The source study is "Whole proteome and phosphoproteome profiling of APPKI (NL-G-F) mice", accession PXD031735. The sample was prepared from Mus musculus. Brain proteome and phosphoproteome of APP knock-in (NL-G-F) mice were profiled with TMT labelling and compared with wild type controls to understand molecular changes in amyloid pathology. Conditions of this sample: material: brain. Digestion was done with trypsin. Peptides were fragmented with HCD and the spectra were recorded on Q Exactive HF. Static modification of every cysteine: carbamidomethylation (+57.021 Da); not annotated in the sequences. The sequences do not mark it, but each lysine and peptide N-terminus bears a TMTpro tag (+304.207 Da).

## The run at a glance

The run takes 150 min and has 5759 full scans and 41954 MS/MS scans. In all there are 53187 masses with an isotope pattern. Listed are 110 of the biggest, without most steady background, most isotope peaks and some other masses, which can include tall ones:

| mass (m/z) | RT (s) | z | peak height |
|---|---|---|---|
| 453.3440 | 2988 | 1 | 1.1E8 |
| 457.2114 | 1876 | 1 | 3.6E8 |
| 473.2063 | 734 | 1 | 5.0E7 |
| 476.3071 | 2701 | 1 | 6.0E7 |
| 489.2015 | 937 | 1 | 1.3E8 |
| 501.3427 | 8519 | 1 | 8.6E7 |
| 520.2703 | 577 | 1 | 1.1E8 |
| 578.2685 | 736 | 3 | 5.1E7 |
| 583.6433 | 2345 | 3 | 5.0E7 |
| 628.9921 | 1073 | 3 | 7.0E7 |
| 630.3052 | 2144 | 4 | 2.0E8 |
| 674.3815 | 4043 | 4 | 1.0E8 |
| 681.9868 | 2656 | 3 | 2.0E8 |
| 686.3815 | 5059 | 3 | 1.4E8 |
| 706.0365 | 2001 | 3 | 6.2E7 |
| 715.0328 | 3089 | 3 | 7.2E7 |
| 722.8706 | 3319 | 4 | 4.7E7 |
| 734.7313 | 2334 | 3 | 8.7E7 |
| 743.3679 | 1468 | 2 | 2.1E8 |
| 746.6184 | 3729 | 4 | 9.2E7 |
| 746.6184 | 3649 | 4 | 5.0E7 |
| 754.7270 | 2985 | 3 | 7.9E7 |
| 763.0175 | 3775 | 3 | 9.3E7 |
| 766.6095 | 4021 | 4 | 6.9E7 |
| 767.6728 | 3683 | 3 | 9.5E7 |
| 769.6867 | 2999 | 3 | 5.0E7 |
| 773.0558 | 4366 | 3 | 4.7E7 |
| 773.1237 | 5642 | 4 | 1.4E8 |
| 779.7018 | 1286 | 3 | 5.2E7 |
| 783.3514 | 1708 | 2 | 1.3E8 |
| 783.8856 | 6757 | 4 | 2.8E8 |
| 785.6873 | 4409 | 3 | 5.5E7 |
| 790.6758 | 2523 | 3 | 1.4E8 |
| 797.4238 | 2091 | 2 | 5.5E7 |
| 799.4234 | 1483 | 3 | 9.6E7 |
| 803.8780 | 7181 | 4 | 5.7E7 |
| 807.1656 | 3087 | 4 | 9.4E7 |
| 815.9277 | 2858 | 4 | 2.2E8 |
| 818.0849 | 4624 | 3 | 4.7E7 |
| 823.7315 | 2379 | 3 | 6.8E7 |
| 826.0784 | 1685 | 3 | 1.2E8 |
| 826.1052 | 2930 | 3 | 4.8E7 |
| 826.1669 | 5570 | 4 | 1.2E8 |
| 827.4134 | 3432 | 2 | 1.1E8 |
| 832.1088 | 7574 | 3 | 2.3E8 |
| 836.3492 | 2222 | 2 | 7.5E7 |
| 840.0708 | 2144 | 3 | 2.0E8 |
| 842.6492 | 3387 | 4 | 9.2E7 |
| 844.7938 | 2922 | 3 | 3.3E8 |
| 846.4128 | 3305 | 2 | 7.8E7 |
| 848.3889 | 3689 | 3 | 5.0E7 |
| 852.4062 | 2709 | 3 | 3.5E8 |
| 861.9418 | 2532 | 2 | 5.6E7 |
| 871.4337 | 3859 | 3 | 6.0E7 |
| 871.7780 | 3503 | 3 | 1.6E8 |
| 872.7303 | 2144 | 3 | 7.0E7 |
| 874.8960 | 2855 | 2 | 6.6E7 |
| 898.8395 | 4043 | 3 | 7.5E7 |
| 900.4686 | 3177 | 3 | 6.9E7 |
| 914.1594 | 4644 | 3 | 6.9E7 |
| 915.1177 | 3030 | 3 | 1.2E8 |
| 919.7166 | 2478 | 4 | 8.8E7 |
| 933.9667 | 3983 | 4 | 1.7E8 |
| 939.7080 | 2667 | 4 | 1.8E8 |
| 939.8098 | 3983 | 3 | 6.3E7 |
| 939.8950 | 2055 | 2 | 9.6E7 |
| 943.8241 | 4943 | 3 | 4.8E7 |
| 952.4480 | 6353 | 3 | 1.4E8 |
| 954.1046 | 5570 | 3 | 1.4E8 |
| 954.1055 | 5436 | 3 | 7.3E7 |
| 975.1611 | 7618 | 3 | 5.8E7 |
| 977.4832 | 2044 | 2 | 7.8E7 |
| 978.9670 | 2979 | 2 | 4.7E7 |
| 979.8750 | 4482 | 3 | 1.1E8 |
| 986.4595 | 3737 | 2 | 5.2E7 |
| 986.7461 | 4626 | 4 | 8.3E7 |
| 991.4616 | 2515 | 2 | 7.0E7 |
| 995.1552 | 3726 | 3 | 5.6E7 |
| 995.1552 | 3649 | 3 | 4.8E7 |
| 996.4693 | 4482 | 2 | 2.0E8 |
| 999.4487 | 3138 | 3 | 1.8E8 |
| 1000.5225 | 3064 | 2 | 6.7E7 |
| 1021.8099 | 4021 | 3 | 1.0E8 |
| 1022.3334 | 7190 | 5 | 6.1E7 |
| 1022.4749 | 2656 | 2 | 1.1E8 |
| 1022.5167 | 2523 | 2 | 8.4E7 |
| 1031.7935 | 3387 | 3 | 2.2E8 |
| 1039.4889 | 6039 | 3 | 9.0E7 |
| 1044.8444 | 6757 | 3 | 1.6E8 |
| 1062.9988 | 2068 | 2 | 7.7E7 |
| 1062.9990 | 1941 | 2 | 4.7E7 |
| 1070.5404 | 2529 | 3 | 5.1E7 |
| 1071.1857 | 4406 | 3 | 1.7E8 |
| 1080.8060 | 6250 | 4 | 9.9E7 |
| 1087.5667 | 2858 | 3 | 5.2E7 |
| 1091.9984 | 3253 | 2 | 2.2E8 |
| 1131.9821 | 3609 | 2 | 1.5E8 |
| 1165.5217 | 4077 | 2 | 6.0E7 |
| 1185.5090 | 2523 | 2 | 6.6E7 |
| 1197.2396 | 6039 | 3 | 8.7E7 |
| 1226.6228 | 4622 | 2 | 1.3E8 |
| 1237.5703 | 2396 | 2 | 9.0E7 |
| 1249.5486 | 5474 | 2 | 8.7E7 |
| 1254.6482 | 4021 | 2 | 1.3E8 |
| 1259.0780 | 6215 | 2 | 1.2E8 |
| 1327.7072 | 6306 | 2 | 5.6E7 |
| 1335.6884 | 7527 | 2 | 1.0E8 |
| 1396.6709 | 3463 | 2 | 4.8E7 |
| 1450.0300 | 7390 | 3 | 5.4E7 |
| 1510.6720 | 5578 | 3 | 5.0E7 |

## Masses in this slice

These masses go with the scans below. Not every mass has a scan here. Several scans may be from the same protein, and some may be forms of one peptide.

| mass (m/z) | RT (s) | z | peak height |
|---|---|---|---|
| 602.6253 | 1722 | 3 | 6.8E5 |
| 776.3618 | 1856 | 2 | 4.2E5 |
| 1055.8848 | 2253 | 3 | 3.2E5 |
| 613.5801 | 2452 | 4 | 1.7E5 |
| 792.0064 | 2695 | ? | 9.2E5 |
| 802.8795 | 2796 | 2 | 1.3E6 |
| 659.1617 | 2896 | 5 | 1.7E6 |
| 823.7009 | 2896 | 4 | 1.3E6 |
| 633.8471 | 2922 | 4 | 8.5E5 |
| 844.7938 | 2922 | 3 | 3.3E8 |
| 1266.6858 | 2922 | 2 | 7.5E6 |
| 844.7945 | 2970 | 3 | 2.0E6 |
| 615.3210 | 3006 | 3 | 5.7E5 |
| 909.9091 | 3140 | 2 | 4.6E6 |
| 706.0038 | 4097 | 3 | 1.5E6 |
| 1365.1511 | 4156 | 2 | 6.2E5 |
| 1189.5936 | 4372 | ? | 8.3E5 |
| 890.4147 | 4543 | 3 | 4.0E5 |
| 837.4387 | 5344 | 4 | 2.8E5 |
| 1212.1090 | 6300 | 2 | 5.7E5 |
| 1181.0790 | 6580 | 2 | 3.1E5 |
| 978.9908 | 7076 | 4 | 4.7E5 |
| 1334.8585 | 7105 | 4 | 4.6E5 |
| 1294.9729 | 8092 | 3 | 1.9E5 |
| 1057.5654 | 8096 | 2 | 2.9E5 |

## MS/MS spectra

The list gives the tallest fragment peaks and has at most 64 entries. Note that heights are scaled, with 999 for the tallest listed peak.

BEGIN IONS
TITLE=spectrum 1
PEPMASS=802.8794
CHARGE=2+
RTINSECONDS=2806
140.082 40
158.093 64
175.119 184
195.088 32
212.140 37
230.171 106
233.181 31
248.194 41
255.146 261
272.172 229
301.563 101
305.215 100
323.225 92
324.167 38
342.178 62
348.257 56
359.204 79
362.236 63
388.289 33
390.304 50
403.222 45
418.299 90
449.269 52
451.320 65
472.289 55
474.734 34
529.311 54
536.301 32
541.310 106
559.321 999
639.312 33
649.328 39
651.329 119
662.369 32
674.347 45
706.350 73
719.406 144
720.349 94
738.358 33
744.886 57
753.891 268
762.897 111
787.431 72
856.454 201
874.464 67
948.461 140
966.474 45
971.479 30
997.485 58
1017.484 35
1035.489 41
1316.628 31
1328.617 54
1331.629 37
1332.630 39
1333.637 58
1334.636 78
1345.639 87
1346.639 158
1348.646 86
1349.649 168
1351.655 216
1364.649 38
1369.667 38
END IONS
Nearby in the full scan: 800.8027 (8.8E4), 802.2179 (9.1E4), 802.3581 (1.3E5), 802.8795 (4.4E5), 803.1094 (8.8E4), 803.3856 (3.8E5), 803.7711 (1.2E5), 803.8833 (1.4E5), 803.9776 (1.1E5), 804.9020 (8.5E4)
Rank 1: GSSDS(+79.97)LDSLSPR
Est. probability: 99%
From: Neurabin-1 (Ppp1r9a, H3BJD6)
Peak assignments: 175.119 y_1, 272.172 y_2, 359.204 y_3, 472.289 y_4, 559.321 y_5, 674.347 y_6, 787.431 y_7, 362.236 b_1, 449.269 b_2, 536.301 b_3, 651.329 b_4, 158.093 y_1-NH3, 255.146 y_2-NH3, 342.178 y_3-NH3, 541.310 y_5-H2O, 856.454 y_8-H3PO4, 971.479 y_9-H3PO4, 720.349 b_5-H3PO4, 948.461 b_7-H3PO4, 1035.489 b_8-H3PO4, 753.891 precursor-H3PO4²⁺, 305.215 intact tag

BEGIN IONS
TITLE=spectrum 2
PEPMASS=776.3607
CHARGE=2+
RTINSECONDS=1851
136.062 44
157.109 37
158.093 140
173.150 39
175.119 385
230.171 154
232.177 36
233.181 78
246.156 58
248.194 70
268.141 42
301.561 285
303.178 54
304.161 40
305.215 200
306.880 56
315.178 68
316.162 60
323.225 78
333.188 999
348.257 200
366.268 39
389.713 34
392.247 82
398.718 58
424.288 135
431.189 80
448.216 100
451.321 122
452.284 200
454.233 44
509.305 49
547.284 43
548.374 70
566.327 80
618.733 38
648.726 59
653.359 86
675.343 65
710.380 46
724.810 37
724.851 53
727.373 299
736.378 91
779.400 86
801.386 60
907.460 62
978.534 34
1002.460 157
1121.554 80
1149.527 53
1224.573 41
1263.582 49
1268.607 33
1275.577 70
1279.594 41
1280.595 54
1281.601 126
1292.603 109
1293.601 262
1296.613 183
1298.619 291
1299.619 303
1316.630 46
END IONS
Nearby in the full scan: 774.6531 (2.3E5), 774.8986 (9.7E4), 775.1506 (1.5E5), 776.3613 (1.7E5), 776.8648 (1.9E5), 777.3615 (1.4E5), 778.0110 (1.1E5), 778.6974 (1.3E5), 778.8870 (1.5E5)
Rank 1: FGGSGS(+79.97)QVDSAR
Est. probability: 99%
From: 26S proteasome non-ATPase regulatory subunit 2 (Psmd2, Q8VDM4)
Peak assignments: 175.119 y_1, 246.156 y_2, 333.188 y_3, 448.216 y_4, 547.284 y_5, 675.343 y_6, 452.284 b_1, 509.305 b_2, 566.327 b_3, 653.359 b_4, 710.380 b_5, 157.109 y_1-H2O, 158.093 y_1-NH3, 315.178 y_3-H2O, 316.162 y_3-NH3, 431.189 y_4-NH3, 801.386 y_8-H3PO4, 1002.460 y_11-H3PO4, 779.400 b_6-H3PO4, 907.460 b_7-H3PO4, 1121.554 b_9-H3PO4, 424.288 a_1, 727.373 precursor-H3PO4²⁺, 305.215 intact tag

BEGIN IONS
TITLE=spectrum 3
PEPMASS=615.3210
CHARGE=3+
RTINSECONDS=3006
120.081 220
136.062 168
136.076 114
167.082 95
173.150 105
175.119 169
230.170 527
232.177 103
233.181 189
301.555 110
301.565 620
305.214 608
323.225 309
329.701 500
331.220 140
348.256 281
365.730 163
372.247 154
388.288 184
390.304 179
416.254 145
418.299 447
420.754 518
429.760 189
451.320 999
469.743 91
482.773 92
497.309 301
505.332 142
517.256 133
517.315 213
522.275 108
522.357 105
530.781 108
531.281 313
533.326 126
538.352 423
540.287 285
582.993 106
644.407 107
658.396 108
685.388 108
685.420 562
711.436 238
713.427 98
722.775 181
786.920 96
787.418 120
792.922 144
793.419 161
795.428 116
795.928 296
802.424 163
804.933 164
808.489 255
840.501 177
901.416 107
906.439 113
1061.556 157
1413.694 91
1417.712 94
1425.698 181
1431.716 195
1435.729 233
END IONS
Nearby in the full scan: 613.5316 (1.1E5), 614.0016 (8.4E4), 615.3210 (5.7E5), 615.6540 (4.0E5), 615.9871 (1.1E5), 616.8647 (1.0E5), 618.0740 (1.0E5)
Rank 1: LSRS(+79.97)ESDFSK
Est. probability: 90%
Alternative assignments: LSRSES(+79.97)DFSK (confidence 5%)
From: Protein unc-13 homolog C (Unc13c, Q8K0T7)
Peak assignments, assuming the first: 451.320 y_1, 538.352 y_2, 685.420 y_3, 418.299 b_1, 505.332 b_2, 331.220 b_3²⁺, 644.407 b_3-NH3, 365.730 b_4-H3PO4²⁺, 1061.556 b_7-H3PO4, 531.281 b_7-H3PO4²⁺, 390.304 a_1, 120.081 immonium F, 305.214 intact tag

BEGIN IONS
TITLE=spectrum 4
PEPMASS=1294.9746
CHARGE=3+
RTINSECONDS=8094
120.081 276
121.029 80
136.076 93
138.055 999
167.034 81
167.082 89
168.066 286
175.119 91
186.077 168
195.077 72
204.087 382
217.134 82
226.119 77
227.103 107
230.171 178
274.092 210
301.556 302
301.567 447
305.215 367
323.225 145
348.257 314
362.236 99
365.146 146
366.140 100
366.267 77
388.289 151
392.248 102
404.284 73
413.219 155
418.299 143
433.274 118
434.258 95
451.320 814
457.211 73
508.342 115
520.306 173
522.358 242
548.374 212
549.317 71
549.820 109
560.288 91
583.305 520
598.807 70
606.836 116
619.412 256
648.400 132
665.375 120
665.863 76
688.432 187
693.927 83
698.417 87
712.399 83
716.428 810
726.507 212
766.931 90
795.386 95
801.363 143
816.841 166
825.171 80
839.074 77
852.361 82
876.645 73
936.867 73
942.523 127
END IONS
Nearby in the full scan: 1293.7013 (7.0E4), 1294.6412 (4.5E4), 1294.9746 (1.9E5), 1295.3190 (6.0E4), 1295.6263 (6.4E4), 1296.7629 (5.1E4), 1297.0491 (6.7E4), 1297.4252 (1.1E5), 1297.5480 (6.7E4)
Rank 1: GASPVPESSLTADLLSVDAFAAPSPAS(+79.97)TAS(+79.97)PAK with an M+2 precursor
Est. probability: 30%
Alternative assignments: GASPVPESSLTADLLSVDAFAAPS(+79.97)PASTAS(+79.97)PAK with an M+2 precursor (confidence 25%); GASPVPESSLTADLLSVDAFAAPSPAST(+79.97)AS(+79.97)PAK with an M+2 precursor (confidence 15%); GASPVPESSLTADLLS(+79.97)VDAFAAPSPASTAS(+79.97)PAK with an M+2 precursor (confidence 5%)
From: Clathrin coat assembly protein AP180 (Snap91, Q61548), if the peptide is right
Peak assignments, assuming the first: 451.320 y_1, 522.358 y_2, 619.412 y_3, 362.236 b_1, 433.274 b_2, 520.306 b_3, 716.428 b_5, 942.523 b_7, 688.432 y_4-H3PO4, 801.363 y_13-H2O²⁺, 698.417 b_5-H2O, 120.081 immonium F, 305.215 intact tag

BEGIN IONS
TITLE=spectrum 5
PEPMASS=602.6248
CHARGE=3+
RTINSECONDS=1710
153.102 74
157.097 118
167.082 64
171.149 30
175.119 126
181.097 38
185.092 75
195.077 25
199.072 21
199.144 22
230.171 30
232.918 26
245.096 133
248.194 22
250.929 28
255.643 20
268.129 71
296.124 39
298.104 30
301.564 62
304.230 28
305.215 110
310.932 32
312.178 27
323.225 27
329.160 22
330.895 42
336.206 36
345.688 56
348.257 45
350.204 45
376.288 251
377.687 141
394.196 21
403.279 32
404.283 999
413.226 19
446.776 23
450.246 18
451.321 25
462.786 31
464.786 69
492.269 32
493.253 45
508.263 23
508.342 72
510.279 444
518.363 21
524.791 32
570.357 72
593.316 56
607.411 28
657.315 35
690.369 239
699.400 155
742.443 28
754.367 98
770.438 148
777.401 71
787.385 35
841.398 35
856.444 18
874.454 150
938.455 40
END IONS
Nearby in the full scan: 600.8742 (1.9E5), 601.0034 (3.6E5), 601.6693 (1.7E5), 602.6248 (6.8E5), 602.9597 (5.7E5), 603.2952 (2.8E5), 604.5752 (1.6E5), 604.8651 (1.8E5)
Rank 1: VPS(+79.97)EAPSPM(+15.99)PTHR
Est. probability: 99%
From: Sodium-dependent neutral amino acid transporter SLC6A17 (Slc6a17, Q8BJI1)
Peak assignments: 175.119 y_1, 312.178 y_2, 413.226 y_3, 510.279 y_4, 255.643 y_4²⁺, 657.315 y_5, 329.160 y_5²⁺, 754.367 y_6, 377.687 y_6²⁺, 841.398 y_7, 938.455 y_8, 404.283 b_1, 492.269 y_4-H2O, 493.253 y_4-NH3, 593.316 y_5-CH4SO, 690.369 y_6-CH4SO, 345.688 y_6-CH4SO²⁺, 777.401 y_7-CH4SO, 874.454 y_8-CH4SO, 570.357 b_3-H3PO4, 699.400 b_4-H3PO4, 770.438 b_5-H3PO4, 376.288 a_1, 157.097 int PS-CO, 167.082 int PS-H2O, 185.092 int PS, 245.096 int PM(+15.99), 305.215 intact tag

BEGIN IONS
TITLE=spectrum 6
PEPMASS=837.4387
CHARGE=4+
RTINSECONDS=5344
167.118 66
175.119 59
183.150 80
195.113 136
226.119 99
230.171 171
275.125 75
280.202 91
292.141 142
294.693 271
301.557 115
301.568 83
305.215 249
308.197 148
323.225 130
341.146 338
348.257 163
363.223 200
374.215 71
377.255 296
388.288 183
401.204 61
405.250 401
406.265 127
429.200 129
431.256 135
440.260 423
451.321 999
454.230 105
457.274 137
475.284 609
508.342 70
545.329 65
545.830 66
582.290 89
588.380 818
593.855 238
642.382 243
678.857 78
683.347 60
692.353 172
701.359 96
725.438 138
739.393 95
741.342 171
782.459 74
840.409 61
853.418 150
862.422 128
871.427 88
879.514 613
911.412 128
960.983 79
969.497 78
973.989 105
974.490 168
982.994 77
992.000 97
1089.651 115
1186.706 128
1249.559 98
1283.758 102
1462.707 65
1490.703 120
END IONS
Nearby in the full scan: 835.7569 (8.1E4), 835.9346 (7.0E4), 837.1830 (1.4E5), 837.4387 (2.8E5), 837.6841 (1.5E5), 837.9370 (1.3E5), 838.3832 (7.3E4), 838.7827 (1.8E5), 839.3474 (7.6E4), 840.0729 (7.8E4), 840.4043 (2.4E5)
Rank 1: TS(+79.97)PGEERGPWPQDLQPPPLPGHHK with an M+1 precursor
Est. probability: 90%
From: Spectrin beta chain (Sptb, Q3UGX2)
Peak assignments: 451.321 y_1, 588.380 y_2, 294.693 y_2²⁺, 725.438 y_3, 363.223 y_3²⁺, 782.459 y_4, 879.514 y_5, 440.260 y_5²⁺, 1089.651 y_7, 545.329 y_7²⁺, 1186.706 y_8, 593.855 y_8²⁺, 1283.758 y_9, 642.382 y_9²⁺, 406.265 b_1, 741.342 b_10²⁺, 911.412 b_13²⁺, 475.284 b_2-H3PO4, 692.353 b_10-H3PO4²⁺, 862.422 b_13-H3PO4²⁺, 982.994 b_15-H3PO4²⁺, 167.118 int PP-CO, 195.113 int PP, 226.119 int PQ, 275.125 int HH, 292.141 int PGH, 308.197 int PPL, 341.146 int PQD, 405.250 int PPPL, 429.200 int PGHH, 454.230 int PQDL, 582.290 int PQDLQ, 305.215 intact tag, 545.830 y_7²⁺+i

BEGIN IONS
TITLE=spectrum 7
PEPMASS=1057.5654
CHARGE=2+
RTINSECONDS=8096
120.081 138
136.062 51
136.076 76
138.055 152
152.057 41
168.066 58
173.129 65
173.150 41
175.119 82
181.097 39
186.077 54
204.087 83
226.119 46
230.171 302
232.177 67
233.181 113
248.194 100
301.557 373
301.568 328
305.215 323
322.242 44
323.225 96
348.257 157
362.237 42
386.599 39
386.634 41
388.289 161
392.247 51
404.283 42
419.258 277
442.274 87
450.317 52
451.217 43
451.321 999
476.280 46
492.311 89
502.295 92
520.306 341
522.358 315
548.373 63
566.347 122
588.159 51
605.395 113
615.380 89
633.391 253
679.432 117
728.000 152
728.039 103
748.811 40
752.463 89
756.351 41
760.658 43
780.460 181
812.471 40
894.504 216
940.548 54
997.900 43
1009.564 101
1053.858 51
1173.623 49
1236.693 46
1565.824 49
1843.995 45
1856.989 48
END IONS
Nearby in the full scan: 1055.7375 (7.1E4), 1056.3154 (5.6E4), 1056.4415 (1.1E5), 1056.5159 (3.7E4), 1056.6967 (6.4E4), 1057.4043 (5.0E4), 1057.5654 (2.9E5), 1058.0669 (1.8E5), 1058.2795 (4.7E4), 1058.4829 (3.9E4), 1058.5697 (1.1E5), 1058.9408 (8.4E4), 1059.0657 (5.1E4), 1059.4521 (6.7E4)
Rank 1: NTLFNLS(+79.97)NFLDK
Est. probability: 99%
From: Clathrin coat assembly protein AP180 (Snap91, Q61548) (or a close relative)
Peak assignments: 451.321 y_1, 566.347 y_2, 679.432 y_3, 940.548 y_5, 419.258 b_1, 520.306 b_2, 633.391 b_3, 780.460 b_4, 894.504 b_5, 1009.564 y_6-H3PO4, 1236.693 y_8-H3PO4, 502.295 b_2-H2O, 615.380 b_3-H2O, 1565.824 b_11-H3PO4, 492.311 a_2, 605.395 a_3, 752.463 a_4, 120.081 immonium F, 305.215 intact tag

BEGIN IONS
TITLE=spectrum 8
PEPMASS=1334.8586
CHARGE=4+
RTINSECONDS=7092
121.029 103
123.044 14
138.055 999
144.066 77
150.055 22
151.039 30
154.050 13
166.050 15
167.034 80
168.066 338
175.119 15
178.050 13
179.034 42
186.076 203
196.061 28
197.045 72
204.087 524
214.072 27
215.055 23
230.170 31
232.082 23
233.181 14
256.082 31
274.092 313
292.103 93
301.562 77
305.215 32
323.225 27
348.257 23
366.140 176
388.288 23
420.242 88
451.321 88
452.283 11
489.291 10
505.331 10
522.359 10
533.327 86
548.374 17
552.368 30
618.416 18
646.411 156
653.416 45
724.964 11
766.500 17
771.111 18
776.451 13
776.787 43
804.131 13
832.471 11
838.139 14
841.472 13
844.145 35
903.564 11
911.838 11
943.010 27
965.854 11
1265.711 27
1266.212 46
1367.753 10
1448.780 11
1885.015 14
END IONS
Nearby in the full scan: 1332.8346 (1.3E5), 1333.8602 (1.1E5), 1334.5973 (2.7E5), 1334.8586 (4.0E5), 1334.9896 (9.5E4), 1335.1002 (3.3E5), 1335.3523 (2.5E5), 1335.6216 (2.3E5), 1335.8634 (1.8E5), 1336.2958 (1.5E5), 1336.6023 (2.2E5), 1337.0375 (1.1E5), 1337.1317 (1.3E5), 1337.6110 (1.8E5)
Rank 1: DLIPPHVNFSHLTTK, glycosylated (about 3009 Da of glycan, composition uncertain)
Est. probability: 90%
From: Sodium-dependent neutral amino acid transporter SLC6A17 (Slc6a17, Q8BJI1)
Peak assignments: 451.321 y_1, 552.368 y_2, 653.416 y_3, 766.500 y_4, 903.564 y_5, 452.283 y_5²⁺, 841.472 y_12²⁺, 420.242 b_1, 533.327 b_2, 646.411 b_3, 489.291 b_6²⁺, 832.471 y_12-H2O²⁺, 505.331 a_2, 618.416 a_3, 138.055 HexNAc fragment oxonium, 144.066 HexNAc fragment oxonium, 168.066 HexNAc-2H2O oxonium, 186.076 HexNAc-H2O oxonium, 204.087 HexNAc oxonium, 274.092 NeuAc-H2O oxonium, 292.103 NeuAc oxonium, 366.140 HexHexNAc oxonium, 776.451 Y0³⁺, 844.145 Y1³⁺, 911.838 Y2³⁺, 965.854 Y3³⁺, 1265.711 Y1²⁺, 305.215 intact tag, 1266.212 Y1²⁺+i

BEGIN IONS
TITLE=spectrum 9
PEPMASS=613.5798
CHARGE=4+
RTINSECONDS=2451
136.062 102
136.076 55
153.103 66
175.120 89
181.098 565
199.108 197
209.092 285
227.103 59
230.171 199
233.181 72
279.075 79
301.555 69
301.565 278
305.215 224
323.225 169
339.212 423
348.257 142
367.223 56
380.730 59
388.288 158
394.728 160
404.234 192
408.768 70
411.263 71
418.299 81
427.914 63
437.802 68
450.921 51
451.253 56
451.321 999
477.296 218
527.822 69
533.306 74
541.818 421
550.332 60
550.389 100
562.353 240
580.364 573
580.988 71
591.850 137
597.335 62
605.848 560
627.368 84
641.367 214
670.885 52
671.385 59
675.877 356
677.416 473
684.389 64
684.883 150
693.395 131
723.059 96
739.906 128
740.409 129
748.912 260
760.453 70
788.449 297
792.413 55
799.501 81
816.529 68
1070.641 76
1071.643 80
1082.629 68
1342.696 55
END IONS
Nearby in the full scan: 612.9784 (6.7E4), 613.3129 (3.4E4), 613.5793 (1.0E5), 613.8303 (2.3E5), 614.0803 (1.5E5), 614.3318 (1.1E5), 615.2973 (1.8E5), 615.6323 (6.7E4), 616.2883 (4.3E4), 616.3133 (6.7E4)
Rank 1: LRLEHEQASQPT(+79.97)PEK
Est. probability: 98%
From: Dystrobrevin beta (Dtnb, O70585)
Peak assignments: 451.321 y_1, 580.364 y_2, 677.416 y_3, 339.212 y_3²⁺, 418.299 b_1, 816.529 b_4, 408.768 b_4²⁺, 477.296 b_5²⁺, 1082.629 b_6, 541.818 b_6²⁺, 605.848 b_7²⁺, 404.234 b_7³⁺, 641.367 b_8²⁺, 427.914 b_8³⁺, 684.883 b_9²⁺, 748.912 b_10²⁺, 562.353 y_2-H2O, 760.453 y_4-H3PO4, 380.730 y_4-H3PO4²⁺, 799.501 b_4-NH3, 533.306 b_6-NH3²⁺, 597.335 b_7-NH3²⁺, 675.877 b_9-H2O²⁺, 739.906 b_10-H2O²⁺, 199.108 int PE-CO, 209.092 int PE-H2O, 227.103 int PE, 279.075 int PT(+79.97), 305.215 intact tag, 740.409 b_10-H2O²⁺+i

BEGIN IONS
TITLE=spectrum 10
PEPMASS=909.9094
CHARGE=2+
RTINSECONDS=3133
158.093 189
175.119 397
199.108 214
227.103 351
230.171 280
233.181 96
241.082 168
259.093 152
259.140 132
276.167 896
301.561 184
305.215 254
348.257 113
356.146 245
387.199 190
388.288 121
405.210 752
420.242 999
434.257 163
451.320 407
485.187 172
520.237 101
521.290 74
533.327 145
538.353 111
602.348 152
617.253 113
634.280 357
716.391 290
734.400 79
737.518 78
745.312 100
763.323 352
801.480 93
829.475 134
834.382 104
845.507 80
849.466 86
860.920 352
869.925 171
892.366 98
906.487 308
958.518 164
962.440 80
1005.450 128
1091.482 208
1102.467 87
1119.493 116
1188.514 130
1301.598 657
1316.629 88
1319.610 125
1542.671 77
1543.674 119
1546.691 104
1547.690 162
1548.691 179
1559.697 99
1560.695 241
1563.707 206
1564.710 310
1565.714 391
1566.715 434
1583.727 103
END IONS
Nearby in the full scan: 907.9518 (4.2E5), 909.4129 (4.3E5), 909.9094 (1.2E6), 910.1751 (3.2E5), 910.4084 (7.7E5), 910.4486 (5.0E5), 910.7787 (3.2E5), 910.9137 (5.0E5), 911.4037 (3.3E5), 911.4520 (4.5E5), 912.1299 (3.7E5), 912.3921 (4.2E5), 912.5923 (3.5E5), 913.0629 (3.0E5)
Rank 1: DIS(+79.97)NLEENDETR
Est. probability: 99%
From: Sodium-dependent neutral amino acid transporter SLC6A17 (Slc6a17, Q8BJI1)
Peak assignments: 175.119 y_1, 276.167 y_2, 405.210 y_3, 520.237 y_4, 634.280 y_5, 763.323 y_6, 892.366 y_7, 1005.450 y_8, 1119.493 y_9, 420.242 b_1, 533.327 b_2, 158.093 y_1-NH3, 259.140 y_2-NH3, 387.199 y_3-H2O, 617.253 y_5-NH3, 745.312 y_6-H2O, 1102.467 y_9-NH3, 1188.514 y_10-H3PO4, 1301.598 y_11-H3PO4, 602.348 b_3-H3PO4, 716.391 b_4-H3PO4, 829.475 b_5-H3PO4, 958.518 b_6-H3PO4, 1316.629 b_9-H3PO4, 860.920 precursor-H3PO4²⁺, 241.082 int EE-H2O, 259.093 int EE, 305.215 intact tag

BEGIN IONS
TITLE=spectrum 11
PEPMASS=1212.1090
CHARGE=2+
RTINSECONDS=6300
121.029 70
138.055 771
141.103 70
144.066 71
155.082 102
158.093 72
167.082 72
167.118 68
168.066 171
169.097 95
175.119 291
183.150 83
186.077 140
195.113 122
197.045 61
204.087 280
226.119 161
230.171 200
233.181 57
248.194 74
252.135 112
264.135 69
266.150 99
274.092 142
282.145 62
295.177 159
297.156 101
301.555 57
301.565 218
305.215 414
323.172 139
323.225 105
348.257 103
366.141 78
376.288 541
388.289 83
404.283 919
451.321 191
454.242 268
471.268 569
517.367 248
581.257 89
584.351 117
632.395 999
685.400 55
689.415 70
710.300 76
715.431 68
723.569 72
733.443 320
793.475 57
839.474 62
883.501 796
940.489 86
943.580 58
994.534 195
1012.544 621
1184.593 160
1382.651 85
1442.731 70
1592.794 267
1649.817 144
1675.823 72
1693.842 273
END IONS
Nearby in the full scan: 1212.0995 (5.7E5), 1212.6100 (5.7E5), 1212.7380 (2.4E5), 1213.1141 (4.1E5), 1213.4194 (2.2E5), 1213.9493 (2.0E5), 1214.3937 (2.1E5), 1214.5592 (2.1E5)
Rank 1: VLDTPLS(+79.97)EGDEPTTLPAQR
Est. probability: 99%
From: Spectrin beta chain (Sptb, Q3UGX2)
Peak assignments: 175.119 y_1, 471.268 y_4, 584.351 y_5, 685.400 y_6, 883.501 y_8, 1012.544 y_9, 1184.593 y_11, 404.283 b_1, 517.367 b_2, 632.395 b_3, 733.443 b_4, 943.580 b_6, 158.093 y_1-NH3, 454.242 y_4-NH3, 994.534 y_9-H2O, 1382.651 y_13-H3PO4, 1592.794 y_15-H3PO4, 1693.842 y_16-H3PO4, 715.431 b_4-H2O, 1442.731 b_11-H3PO4, 376.288 a_1, 141.103 int PA-CO, 169.097 int PA, 297.156 int PAQ, 305.215 intact tag

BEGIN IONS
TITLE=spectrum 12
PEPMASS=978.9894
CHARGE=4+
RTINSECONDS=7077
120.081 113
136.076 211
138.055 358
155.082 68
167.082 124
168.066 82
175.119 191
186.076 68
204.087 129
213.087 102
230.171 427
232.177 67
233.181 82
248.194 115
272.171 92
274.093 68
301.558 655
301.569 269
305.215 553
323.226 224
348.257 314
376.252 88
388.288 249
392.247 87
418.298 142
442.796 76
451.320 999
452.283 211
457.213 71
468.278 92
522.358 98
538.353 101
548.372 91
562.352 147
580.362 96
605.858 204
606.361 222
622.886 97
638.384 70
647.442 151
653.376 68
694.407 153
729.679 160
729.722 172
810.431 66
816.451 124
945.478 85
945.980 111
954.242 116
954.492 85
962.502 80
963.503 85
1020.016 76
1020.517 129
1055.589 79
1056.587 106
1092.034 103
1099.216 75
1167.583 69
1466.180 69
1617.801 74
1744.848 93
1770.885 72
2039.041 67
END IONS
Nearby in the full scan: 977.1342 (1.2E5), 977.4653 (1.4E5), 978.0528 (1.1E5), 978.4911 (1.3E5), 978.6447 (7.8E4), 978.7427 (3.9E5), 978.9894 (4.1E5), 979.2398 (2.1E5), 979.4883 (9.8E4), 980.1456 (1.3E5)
Rank 1: no reliable match

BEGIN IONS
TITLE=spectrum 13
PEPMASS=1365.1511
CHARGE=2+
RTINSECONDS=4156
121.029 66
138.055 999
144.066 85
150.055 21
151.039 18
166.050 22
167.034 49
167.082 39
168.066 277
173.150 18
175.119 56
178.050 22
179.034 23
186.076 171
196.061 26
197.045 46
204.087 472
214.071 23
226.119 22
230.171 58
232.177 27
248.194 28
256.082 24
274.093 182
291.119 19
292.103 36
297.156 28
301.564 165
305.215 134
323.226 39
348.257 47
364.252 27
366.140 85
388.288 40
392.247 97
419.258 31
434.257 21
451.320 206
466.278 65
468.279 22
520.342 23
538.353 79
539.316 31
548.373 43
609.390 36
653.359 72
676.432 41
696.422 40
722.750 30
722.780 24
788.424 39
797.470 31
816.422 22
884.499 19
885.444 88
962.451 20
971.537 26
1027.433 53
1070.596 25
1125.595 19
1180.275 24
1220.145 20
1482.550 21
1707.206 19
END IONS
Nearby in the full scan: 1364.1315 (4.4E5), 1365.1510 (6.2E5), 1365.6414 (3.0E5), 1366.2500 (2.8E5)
Rank 1: SFNYS(+79.97)PSSSTSEVSSTSASK with an M+1 precursor
Est. probability: 65%
Alternative assignments: SFNYSPSSSTS(+79.97)EVSSTSASK with an M+1 precursor (confidence 10%); SFNYSPSSS(+79.97)TSEVSSTSASK with an M+1 precursor (confidence 5%); SFNYSPSS(+79.97)STSEVSSTSASK with an M+1 precursor (confidence 5%)
From: Regulation of nuclear pre-mRNA domain-containing protein 2 (Rprd2, Q6NXI6)
Peak assignments, assuming the first: 451.320 y_1, 538.353 y_2, 609.390 y_3, 696.422 y_4, 797.470 y_5, 884.499 y_6, 971.537 y_7, 1070.596 y_8, 392.247 b_1, 539.316 b_2, 653.359 b_3, 816.422 b_4, 520.342 y_2-H2O, 885.444 b_5-H3PO4, 364.252 a_1, 788.424 a_4, 305.215 intact tag

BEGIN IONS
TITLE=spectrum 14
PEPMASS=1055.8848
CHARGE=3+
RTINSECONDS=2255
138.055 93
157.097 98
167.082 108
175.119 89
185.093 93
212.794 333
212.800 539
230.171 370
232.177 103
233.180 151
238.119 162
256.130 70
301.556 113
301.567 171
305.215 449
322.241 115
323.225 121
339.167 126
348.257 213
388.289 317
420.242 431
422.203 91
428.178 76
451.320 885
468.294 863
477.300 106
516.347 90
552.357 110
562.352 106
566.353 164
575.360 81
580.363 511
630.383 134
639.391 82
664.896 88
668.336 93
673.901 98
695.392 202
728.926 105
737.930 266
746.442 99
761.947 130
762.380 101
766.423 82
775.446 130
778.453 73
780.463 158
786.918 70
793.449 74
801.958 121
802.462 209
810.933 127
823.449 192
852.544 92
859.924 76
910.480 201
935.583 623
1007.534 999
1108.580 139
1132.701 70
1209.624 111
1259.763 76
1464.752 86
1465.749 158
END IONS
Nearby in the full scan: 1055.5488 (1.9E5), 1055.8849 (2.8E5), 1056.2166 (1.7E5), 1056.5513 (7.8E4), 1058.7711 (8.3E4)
Rank 1: DKT(+79.97)PVQSQQPSATTPSGADEK with an M+1 precursor
Est. probability: 95%
From: 26S proteasome non-ATPase regulatory subunit 2 (Psmd2, Q8VDM4)
Peak assignments: 451.320 y_1, 580.363 y_2, 695.392 y_3, 766.423 y_4, 823.449 y_5, 910.480 y_6, 1007.534 y_7, 1108.580 y_8, 1209.624 y_9, 1464.752 y_12, 420.242 b_1, 852.544 b_2, 786.918 b_8²⁺, 562.352 y_2-H2O, 935.583 b_3-H3PO4, 468.294 b_3-H3PO4²⁺, 566.353 b_5-H3PO4²⁺, 1259.763 b_6-H3PO4, 630.383 b_6-H3PO4²⁺, 673.901 b_7-H3PO4²⁺, 737.930 b_8-H3PO4²⁺, 801.958 b_9-H3PO4²⁺, 157.097 int PS-CO, 167.082 int PS-H2O, 185.093 int PS, 238.119 int PSA-H2O, 256.130 int PSA, 428.178 int PSGAD, 668.336 int PVQSQQ, 305.215 intact tag, 802.462 b_9-H3PO4²⁺+i, 1465.749 y_12+i

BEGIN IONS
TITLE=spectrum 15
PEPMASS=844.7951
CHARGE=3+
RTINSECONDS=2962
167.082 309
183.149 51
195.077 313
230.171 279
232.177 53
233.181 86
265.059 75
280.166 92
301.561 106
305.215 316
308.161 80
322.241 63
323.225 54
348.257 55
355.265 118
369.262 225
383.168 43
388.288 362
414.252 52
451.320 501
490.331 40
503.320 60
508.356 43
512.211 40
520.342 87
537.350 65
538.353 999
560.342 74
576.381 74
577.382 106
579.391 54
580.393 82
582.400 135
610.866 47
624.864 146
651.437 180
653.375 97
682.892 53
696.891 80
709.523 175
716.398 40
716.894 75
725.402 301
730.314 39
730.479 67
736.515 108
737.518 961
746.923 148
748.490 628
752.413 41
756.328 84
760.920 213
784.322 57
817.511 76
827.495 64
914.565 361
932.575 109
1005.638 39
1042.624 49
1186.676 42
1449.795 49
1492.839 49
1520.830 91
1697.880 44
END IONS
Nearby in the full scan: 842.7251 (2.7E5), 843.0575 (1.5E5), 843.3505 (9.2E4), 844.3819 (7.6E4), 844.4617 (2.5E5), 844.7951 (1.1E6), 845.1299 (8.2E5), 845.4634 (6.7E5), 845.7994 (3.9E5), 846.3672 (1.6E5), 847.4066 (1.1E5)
Rank 1: KPGNNEGSGAPS(+79.97)PLSK
Est. probability: 99%
From: Clathrin coat assembly protein AP180 (Snap91, Q61548)
Peak assignments: 451.320 y_1, 538.353 y_2, 651.437 y_3, 748.490 y_4, 737.518 b_1, 369.262 b_1²⁺, 1005.638 b_4, 503.320 b_4²⁺, 560.342 b_5²⁺, 624.864 b_6²⁺, 653.375 b_7²⁺, 696.891 b_8²⁺, 1449.795 b_9, 725.402 b_9²⁺, 1520.830 b_10, 760.920 b_10²⁺, 520.342 y_2-H2O, 730.479 y_4-H2O, 817.511 y_5-H3PO4, 914.565 y_6-H3PO4, 1042.624 y_8-H3PO4, 1186.676 y_10-H3PO4, 1697.880 y_15-H3PO4, 716.398 b_9-H2O²⁺, 716.894 b_9-NH3²⁺, 752.413 b_10-NH3²⁺, 709.523 a_1, 1492.839 a_10, 265.059 int PS(+79.97), 383.168 int PGNN, 512.211 int PGNNE, 305.215 intact tag

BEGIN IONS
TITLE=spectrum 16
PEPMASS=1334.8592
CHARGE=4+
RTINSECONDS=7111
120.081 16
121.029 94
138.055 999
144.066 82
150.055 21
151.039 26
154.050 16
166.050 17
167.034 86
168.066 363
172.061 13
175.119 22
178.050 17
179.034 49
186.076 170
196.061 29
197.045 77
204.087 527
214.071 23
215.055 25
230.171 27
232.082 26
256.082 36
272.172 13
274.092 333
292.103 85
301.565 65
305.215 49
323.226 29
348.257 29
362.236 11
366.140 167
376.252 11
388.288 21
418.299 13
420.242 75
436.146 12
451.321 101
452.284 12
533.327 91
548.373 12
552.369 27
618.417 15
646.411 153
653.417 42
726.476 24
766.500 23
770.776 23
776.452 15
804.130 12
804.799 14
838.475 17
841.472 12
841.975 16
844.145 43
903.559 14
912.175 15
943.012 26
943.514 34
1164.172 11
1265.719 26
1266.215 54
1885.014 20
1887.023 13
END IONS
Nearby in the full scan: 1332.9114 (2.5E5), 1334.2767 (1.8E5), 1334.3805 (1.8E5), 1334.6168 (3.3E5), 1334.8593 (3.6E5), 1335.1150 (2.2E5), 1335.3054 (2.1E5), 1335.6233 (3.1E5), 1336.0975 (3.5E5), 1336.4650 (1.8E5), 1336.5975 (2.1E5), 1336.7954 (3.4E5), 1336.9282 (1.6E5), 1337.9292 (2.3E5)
Rank 1: DLIPPHVNFSHLTTK with an N-glycan of about 3009 Da, composition not settled
Est. probability: 90%
From: Sodium-dependent neutral amino acid transporter SLC6A17 (Slc6a17, Q8BJI1)
Peak assignments: 451.321 y_1, 552.369 y_2, 653.417 y_3, 766.500 y_4, 903.559 y_5, 452.284 y_5²⁺, 841.472 y_12²⁺, 420.242 b_1, 533.327 b_2, 646.411 b_3, 618.417 a_3, 138.055 HexNAc fragment oxonium, 144.066 HexNAc fragment oxonium, 168.066 HexNAc-2H2O oxonium, 186.076 HexNAc-H2O oxonium, 204.087 HexNAc oxonium, 274.092 NeuAc-H2O oxonium, 292.103 NeuAc oxonium, 366.140 HexHexNAc oxonium, 776.452 Y0³⁺, 844.145 Y1³⁺, 1164.172 Y0²⁺, 1265.719 Y1²⁺, 120.081 immonium F, 305.215 intact tag, 841.975 y_12²⁺+i, 1266.215 Y1²⁺+i

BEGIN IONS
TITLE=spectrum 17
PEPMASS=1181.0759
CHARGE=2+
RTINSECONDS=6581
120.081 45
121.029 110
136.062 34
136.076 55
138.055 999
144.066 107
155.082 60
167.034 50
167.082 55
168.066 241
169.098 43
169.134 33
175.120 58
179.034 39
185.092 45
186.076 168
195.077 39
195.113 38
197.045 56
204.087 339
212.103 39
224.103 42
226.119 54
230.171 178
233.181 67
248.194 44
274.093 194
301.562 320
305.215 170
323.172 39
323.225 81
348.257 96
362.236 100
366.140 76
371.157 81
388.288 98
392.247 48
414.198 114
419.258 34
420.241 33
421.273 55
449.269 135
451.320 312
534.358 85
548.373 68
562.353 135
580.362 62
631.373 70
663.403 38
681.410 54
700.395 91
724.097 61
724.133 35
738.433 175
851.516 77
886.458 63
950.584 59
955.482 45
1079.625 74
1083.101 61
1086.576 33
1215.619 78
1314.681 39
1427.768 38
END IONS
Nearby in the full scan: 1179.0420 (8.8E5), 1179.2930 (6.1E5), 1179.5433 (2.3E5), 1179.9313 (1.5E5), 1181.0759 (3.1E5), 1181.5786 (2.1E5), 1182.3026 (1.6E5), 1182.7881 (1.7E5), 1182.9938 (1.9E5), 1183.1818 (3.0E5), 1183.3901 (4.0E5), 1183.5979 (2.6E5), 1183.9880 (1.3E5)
Rank 1: GSIS(+79.97)S(+79.97)GESIEVLGTEK
Est. probability: 50%
Alternative assignments: GSIS(+79.97)SGES(+79.97)IEVLGTEK (confidence 45%)
From: Guanine nucleotide exchange protein SMCR8 (Smcr8, Q3UMB5)
Peak assignments, assuming the first: 451.320 y_1, 580.362 y_2, 681.410 y_3, 738.433 y_4, 851.516 y_5, 950.584 y_6, 1079.625 y_7, 362.236 b_1, 449.269 b_2, 562.353 b_3, 663.403 y_3-H2O, 631.373 b_4-H3PO4, 421.273 a_2, 534.358 a_3, 305.215 intact tag

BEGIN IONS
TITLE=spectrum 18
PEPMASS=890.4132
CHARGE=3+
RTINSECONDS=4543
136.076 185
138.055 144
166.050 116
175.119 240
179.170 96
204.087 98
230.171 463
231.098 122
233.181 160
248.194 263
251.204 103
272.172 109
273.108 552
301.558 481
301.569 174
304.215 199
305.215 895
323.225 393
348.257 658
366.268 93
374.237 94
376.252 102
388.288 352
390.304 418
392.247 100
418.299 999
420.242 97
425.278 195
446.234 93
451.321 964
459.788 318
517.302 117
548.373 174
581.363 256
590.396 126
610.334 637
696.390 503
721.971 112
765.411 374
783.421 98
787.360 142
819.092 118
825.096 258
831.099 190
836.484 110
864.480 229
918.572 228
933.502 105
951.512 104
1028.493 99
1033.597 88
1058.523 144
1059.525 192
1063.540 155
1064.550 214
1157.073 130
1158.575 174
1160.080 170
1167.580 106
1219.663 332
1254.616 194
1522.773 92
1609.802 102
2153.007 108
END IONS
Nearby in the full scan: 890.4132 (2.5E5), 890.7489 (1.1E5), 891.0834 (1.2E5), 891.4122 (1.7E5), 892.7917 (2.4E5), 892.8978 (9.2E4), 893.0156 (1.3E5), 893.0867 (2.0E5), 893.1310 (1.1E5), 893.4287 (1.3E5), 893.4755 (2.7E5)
Rank 1: LYDSVS(+79.97)STDGEDS(+79.97)LERK
Est. probability: 60%
Alternative assignments: LYDS(+79.97)VSSTDGEDS(+79.97)LERK (confidence 35%)
From: Neurabin-1 (Ppp1r9a, H3BJD6)
Peak assignments, assuming the first: 451.321 y_1, 304.215 y_2²⁺, 425.278 y_4²⁺, 418.299 b_1, 581.363 b_2, 696.390 b_3, 783.421 b_4, 590.396 y_2-NH3, 918.572 y_5-H3PO4, 459.788 y_5-H3PO4²⁺, 1033.597 y_6-H3PO4, 517.302 y_6-H3PO4²⁺, 1219.663 y_8-H3PO4, 610.334 y_8-H3PO4²⁺, 1522.773 y_11-H3PO4, 765.411 b_4-H2O, 864.480 b_5-H2O, 951.512 b_6-H3PO4, 1254.616 b_9-H3PO4, 390.304 a_1, 136.076 immonium Y, 305.215 intact tag

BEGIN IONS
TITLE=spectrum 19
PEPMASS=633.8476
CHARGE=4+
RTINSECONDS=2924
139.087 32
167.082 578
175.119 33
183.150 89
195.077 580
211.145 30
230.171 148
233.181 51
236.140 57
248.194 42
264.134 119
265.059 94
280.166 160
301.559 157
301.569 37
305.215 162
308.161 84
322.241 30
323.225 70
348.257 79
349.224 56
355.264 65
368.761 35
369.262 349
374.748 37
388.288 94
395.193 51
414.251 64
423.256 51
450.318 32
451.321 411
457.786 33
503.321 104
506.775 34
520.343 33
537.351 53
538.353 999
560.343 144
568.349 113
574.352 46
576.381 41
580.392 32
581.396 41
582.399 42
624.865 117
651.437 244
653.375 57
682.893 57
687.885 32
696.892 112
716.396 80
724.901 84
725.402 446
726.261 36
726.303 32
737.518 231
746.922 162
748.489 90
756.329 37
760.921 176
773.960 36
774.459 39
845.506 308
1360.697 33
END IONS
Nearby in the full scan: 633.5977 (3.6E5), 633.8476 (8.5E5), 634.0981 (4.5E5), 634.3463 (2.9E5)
Same neutral mass as scan 15, at another charge. The peaks in common include that scan's b_7²⁺, b_8²⁺, b_9²⁺, b_10²⁺, y_1, y_2, y_3 and y_4.
Rank 1: KPGNNEGSGAPS(+79.97)PLSK
Est. probability: 99%
From: Clathrin coat assembly protein AP180 (Snap91, Q61548)
Peak assignments: 451.321 y_1, 538.353 y_2, 651.437 y_3, 748.489 y_4, 374.748 y_4²⁺, 506.775 y_6²⁺, 737.518 b_1, 369.262 b_1²⁺, 503.321 b_4²⁺, 560.343 b_5²⁺, 624.865 b_6²⁺, 653.375 b_7²⁺, 696.892 b_8²⁺, 725.402 b_9²⁺, 760.921 b_10²⁺, 520.343 y_2-H2O, 457.786 y_6-H3PO4²⁺, 687.885 b_8-H2O²⁺, 716.396 b_9-H2O²⁺, 183.150 int PL-CO, 211.145 int PL, 265.059 int PS(+79.97), 305.215 intact tag

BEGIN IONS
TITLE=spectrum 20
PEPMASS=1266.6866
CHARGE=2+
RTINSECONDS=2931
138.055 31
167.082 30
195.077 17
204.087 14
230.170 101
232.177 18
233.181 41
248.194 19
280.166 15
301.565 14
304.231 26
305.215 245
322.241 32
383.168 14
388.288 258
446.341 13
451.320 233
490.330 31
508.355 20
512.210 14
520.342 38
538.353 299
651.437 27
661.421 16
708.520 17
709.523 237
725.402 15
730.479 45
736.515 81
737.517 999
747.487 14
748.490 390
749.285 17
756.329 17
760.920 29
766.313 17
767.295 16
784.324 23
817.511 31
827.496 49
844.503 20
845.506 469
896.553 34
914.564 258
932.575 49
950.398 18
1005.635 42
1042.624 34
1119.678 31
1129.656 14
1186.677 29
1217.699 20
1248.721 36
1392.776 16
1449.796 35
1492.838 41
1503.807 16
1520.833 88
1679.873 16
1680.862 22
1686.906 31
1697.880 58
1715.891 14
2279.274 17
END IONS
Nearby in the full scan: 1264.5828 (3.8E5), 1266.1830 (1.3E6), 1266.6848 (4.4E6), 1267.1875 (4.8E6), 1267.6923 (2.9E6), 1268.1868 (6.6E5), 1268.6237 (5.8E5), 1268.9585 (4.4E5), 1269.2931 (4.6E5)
The same neutral mass as scan 19, in a different charge state and at about the same time. Recurring here: scan 19's b_1, b_9²⁺, b_10²⁺, y_1, y_2, y_3 and y_4.
Rank 1: KPGNNEGSGAPS(+79.97)PLSK
Est. probability: 99%
From: Clathrin coat assembly protein AP180 (Snap91, Q61548)
Peak assignments: 451.320 y_1, 538.353 y_2, 651.437 y_3, 748.490 y_4, 737.517 b_1, 1005.635 b_4, 1119.678 b_5, 1248.721 b_6, 1392.776 b_8, 1449.796 b_9, 725.402 b_9²⁺, 1520.833 b_10, 760.920 b_10²⁺, 520.342 y_2-H2O, 730.479 y_4-H2O, 817.511 y_5-H3PO4, 914.564 y_6-H3PO4, 1042.624 y_8-H3PO4, 1129.656 y_9-H3PO4, 1186.677 y_10-H3PO4, 1697.880 y_15-H3PO4, 1503.807 b_10-NH3, 1686.906 b_12-H3PO4, 709.523 a_1, 1492.838 a_10, 1217.699 precursor-H3PO4²⁺, 383.168 int PGNN, 512.210 int PGNNE, 305.215 intact tag

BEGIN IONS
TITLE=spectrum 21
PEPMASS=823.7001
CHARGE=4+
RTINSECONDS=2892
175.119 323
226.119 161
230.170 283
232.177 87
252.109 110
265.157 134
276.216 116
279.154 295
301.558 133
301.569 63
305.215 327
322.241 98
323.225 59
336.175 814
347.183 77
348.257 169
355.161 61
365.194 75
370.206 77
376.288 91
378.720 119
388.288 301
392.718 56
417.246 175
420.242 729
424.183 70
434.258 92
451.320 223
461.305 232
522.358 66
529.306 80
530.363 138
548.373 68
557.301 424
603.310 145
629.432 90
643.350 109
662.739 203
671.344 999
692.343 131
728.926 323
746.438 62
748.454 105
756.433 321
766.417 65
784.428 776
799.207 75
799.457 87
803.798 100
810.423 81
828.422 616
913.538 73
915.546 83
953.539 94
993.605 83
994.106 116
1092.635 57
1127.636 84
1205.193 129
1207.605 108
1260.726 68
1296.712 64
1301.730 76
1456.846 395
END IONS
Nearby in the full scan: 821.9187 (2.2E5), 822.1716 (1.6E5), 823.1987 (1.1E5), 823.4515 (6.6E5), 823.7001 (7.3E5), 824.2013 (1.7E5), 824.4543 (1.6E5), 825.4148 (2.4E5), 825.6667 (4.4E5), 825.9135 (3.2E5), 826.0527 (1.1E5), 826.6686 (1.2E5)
Rank 1: DHNIPQES(+79.97)PKPVKPQGELER with an M+1 precursor
Est. probability: 99%
From: Myosin-10 (Myh10, Q5SV64)
Peak assignments: 175.119 y_1, 417.246 y_3, 603.310 y_5, 828.422 y_7, 1260.726 y_8, 1456.846 y_10, 728.926 y_10²⁺, 993.605 y_12²⁺, 662.739 y_12³⁺, 420.242 b_1, 557.301 b_2, 279.154 b_2²⁺, 671.344 b_3, 336.175 b_3²⁺, 784.428 b_4, 392.718 b_4²⁺, 1092.635 y_14-H3PO4²⁺, 1205.193 y_16-H3PO4²⁺, 766.417 b_4-H2O, 1207.605 b_8-H3PO4, 529.306 a_2, 643.350 a_3, 756.433 a_4, 226.119 int PQ, 252.109 int HN, 355.161 int PQE, 365.194 int HNI, 530.363 int PK, 629.432 int KPV, 305.215 intact tag, 994.106 y_12²⁺+i

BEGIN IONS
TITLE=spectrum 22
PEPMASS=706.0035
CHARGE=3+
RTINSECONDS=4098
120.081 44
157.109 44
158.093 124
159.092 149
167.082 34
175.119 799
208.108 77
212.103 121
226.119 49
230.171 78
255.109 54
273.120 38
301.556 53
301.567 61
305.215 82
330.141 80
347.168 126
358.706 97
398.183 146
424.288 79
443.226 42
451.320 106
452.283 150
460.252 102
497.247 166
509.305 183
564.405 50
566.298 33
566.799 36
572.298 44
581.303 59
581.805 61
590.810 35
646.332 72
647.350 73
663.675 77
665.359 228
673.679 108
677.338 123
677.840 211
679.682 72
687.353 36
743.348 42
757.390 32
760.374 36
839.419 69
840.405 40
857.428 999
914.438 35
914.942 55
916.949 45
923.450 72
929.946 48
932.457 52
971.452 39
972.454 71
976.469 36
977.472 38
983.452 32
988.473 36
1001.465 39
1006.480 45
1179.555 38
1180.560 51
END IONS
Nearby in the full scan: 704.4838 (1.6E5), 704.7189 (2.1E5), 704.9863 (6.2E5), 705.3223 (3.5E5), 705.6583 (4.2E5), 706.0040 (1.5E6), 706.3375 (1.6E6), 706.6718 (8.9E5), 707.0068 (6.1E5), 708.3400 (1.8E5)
Rank 1: FGSS(+79.97)PQRDPNWIGDR
Est. probability: 90%
Alternative assignments: FGS(+79.97)SPQRDPNWIGDR (confidence 10%)
From: Protein CASC3 (Casc3, Q8K3W3)
Peak assignments, assuming the first: 175.119 y_1, 347.168 y_3, 460.252 y_4, 646.332 y_5, 760.374 y_6, 857.428 y_7, 972.454 y_8, 677.338 y_11²⁺, 452.283 b_1, 509.305 b_2, 971.452 b_14²⁺, 157.109 y_1-H2O, 158.093 y_1-NH3, 273.120 y_2-NH3, 330.141 y_3-NH3, 443.226 y_4-NH3, 743.348 y_6-NH3, 839.419 y_7-H2O, 840.405 y_7-NH3, 665.359 b_4-H3PO4, 581.303 b_8-H3PO4²⁺, 424.288 a_1, 212.103 int PN, 226.119 int PQ, 398.183 int PNW, 497.247 int PQRD, 120.081 immonium F, 159.092 immonium W, 305.215 intact tag, 581.805 b_8-H3PO4²⁺+i

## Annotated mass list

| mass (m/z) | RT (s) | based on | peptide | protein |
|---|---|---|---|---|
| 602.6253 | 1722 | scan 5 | VPS(+79.97)EAPSPM(+15.99)PTHR | Slc6a17 |
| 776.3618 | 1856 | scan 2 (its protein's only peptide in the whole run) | FGGSGS(+79.97)QVDSAR | Psmd2 (rests on one peptide) |
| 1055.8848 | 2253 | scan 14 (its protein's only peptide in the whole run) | DKT(+79.97)PVQSQQPSATTPSGADEK with an M+1 precursor | Psmd2 (rests on one peptide) |
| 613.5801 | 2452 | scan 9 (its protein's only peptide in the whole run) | LRLEHEQASQPT(+79.97)PEK | Dtnb (rests on one peptide) |
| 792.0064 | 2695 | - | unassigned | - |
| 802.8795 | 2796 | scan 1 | GSSDS(+79.97)LDSLSPR | Ppp1r9a |
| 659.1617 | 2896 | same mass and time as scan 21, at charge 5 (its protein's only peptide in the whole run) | DHNIPQES(+79.97)PKPVKPQGELER with an M+1 precursor | Myh10 (rests on one peptide) |
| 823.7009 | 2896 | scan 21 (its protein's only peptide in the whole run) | DHNIPQES(+79.97)PKPVKPQGELER with an M+1 precursor | Myh10 (rests on one peptide) |
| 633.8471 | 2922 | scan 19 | KPGNNEGSGAPS(+79.97)PLSK | Snap91 |
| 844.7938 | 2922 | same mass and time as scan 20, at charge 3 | KPGNNEGSGAPS(+79.97)PLSK | Snap91 |
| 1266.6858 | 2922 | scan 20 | KPGNNEGSGAPS(+79.97)PLSK | Snap91 |
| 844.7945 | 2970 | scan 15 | KPGNNEGSGAPS(+79.97)PLSK | Snap91 |
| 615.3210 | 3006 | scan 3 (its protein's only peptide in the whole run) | LSRS(+79.97)ESDFSK (site uncertain) | Unc13c (rests on one peptide) |
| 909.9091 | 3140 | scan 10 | DIS(+79.97)NLEENDETR | Slc6a17 |
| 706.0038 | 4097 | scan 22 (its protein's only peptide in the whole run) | FGSS(+79.97)PQRDPNWIGDR (site uncertain) | Casc3 (rests on one peptide) |
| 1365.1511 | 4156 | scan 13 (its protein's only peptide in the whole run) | SFNYS(+79.97)PSSSTSEVSSTSASK with an M+1 precursor (site uncertain) | Rprd2 (rests on one peptide) |
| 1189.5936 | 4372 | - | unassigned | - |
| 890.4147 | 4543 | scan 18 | LYDSVS(+79.97)STDGEDS(+79.97)LERK (site uncertain) | Ppp1r9a |
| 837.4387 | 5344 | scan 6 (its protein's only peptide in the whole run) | TS(+79.97)PGEERGPWPQDLQPPPLPGHHK with an M+1 precursor | Sptb (rests on one peptide) |
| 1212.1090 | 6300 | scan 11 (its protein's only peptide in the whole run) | VLDTPLS(+79.97)EGDEPTTLPAQR | Sptb (rests on one peptide) |
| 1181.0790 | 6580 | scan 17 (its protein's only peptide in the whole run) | GSIS(+79.97)S(+79.97)GESIEVLGTEK (site uncertain) | Smcr8 (rests on one peptide) |
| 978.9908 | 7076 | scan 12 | unassigned | - |
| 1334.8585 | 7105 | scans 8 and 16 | DLIPPHVNFSHLTTK, glycosylated (about 3009 Da of glycan, composition uncertain) | Slc6a17 |
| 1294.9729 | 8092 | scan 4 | GASPVPESSLTADLLSVDAFAAPSPAS(+79.97)TAS(+79.97)PAK with an M+2 precursor (only a guess) | Snap91, if the peptide is right |
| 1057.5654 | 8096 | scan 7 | NTLFNLS(+79.97)NFLDK | Snap91 (or a close relative) |

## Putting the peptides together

- Scans 1 and 18: 2 peptides of Neurabin-1 (Ppp1r9a, H3BJD6). These scans cover residues 183-194 and 904-920 of its 1292 residues.
- Scans 2 and 14: 2 peptides of 26S proteasome non-ATPase regulatory subunit 2 (Psmd2, Q8VDM4). These scans cover residues 7-27 and 358-369 of its 908 residues.
- Scans 5, 8, 10 and 16: 3 peptides of Sodium-dependent neutral amino acid transporter SLC6A17 (Slc6a17, Q8BJI1). These scans cover residues 386-400, 663-674 and 680-692 of its 727 residues.
- Scans 6 and 11: 2 peptides of Spectrin beta chain (Sptb, Q3UGX2). These scans cover residues 2113-2136 and 2156-2174 of its 2329 residues.
- Scans 7, 15, 19 and 20: 2 peptides of Clathrin coat assembly protein AP180 (Snap91, Q61548). These scans cover residues 101-112 and 289-304 of its 901 residues. 1 of the peptides could also come from a close relative. Scan 4 may belong here too.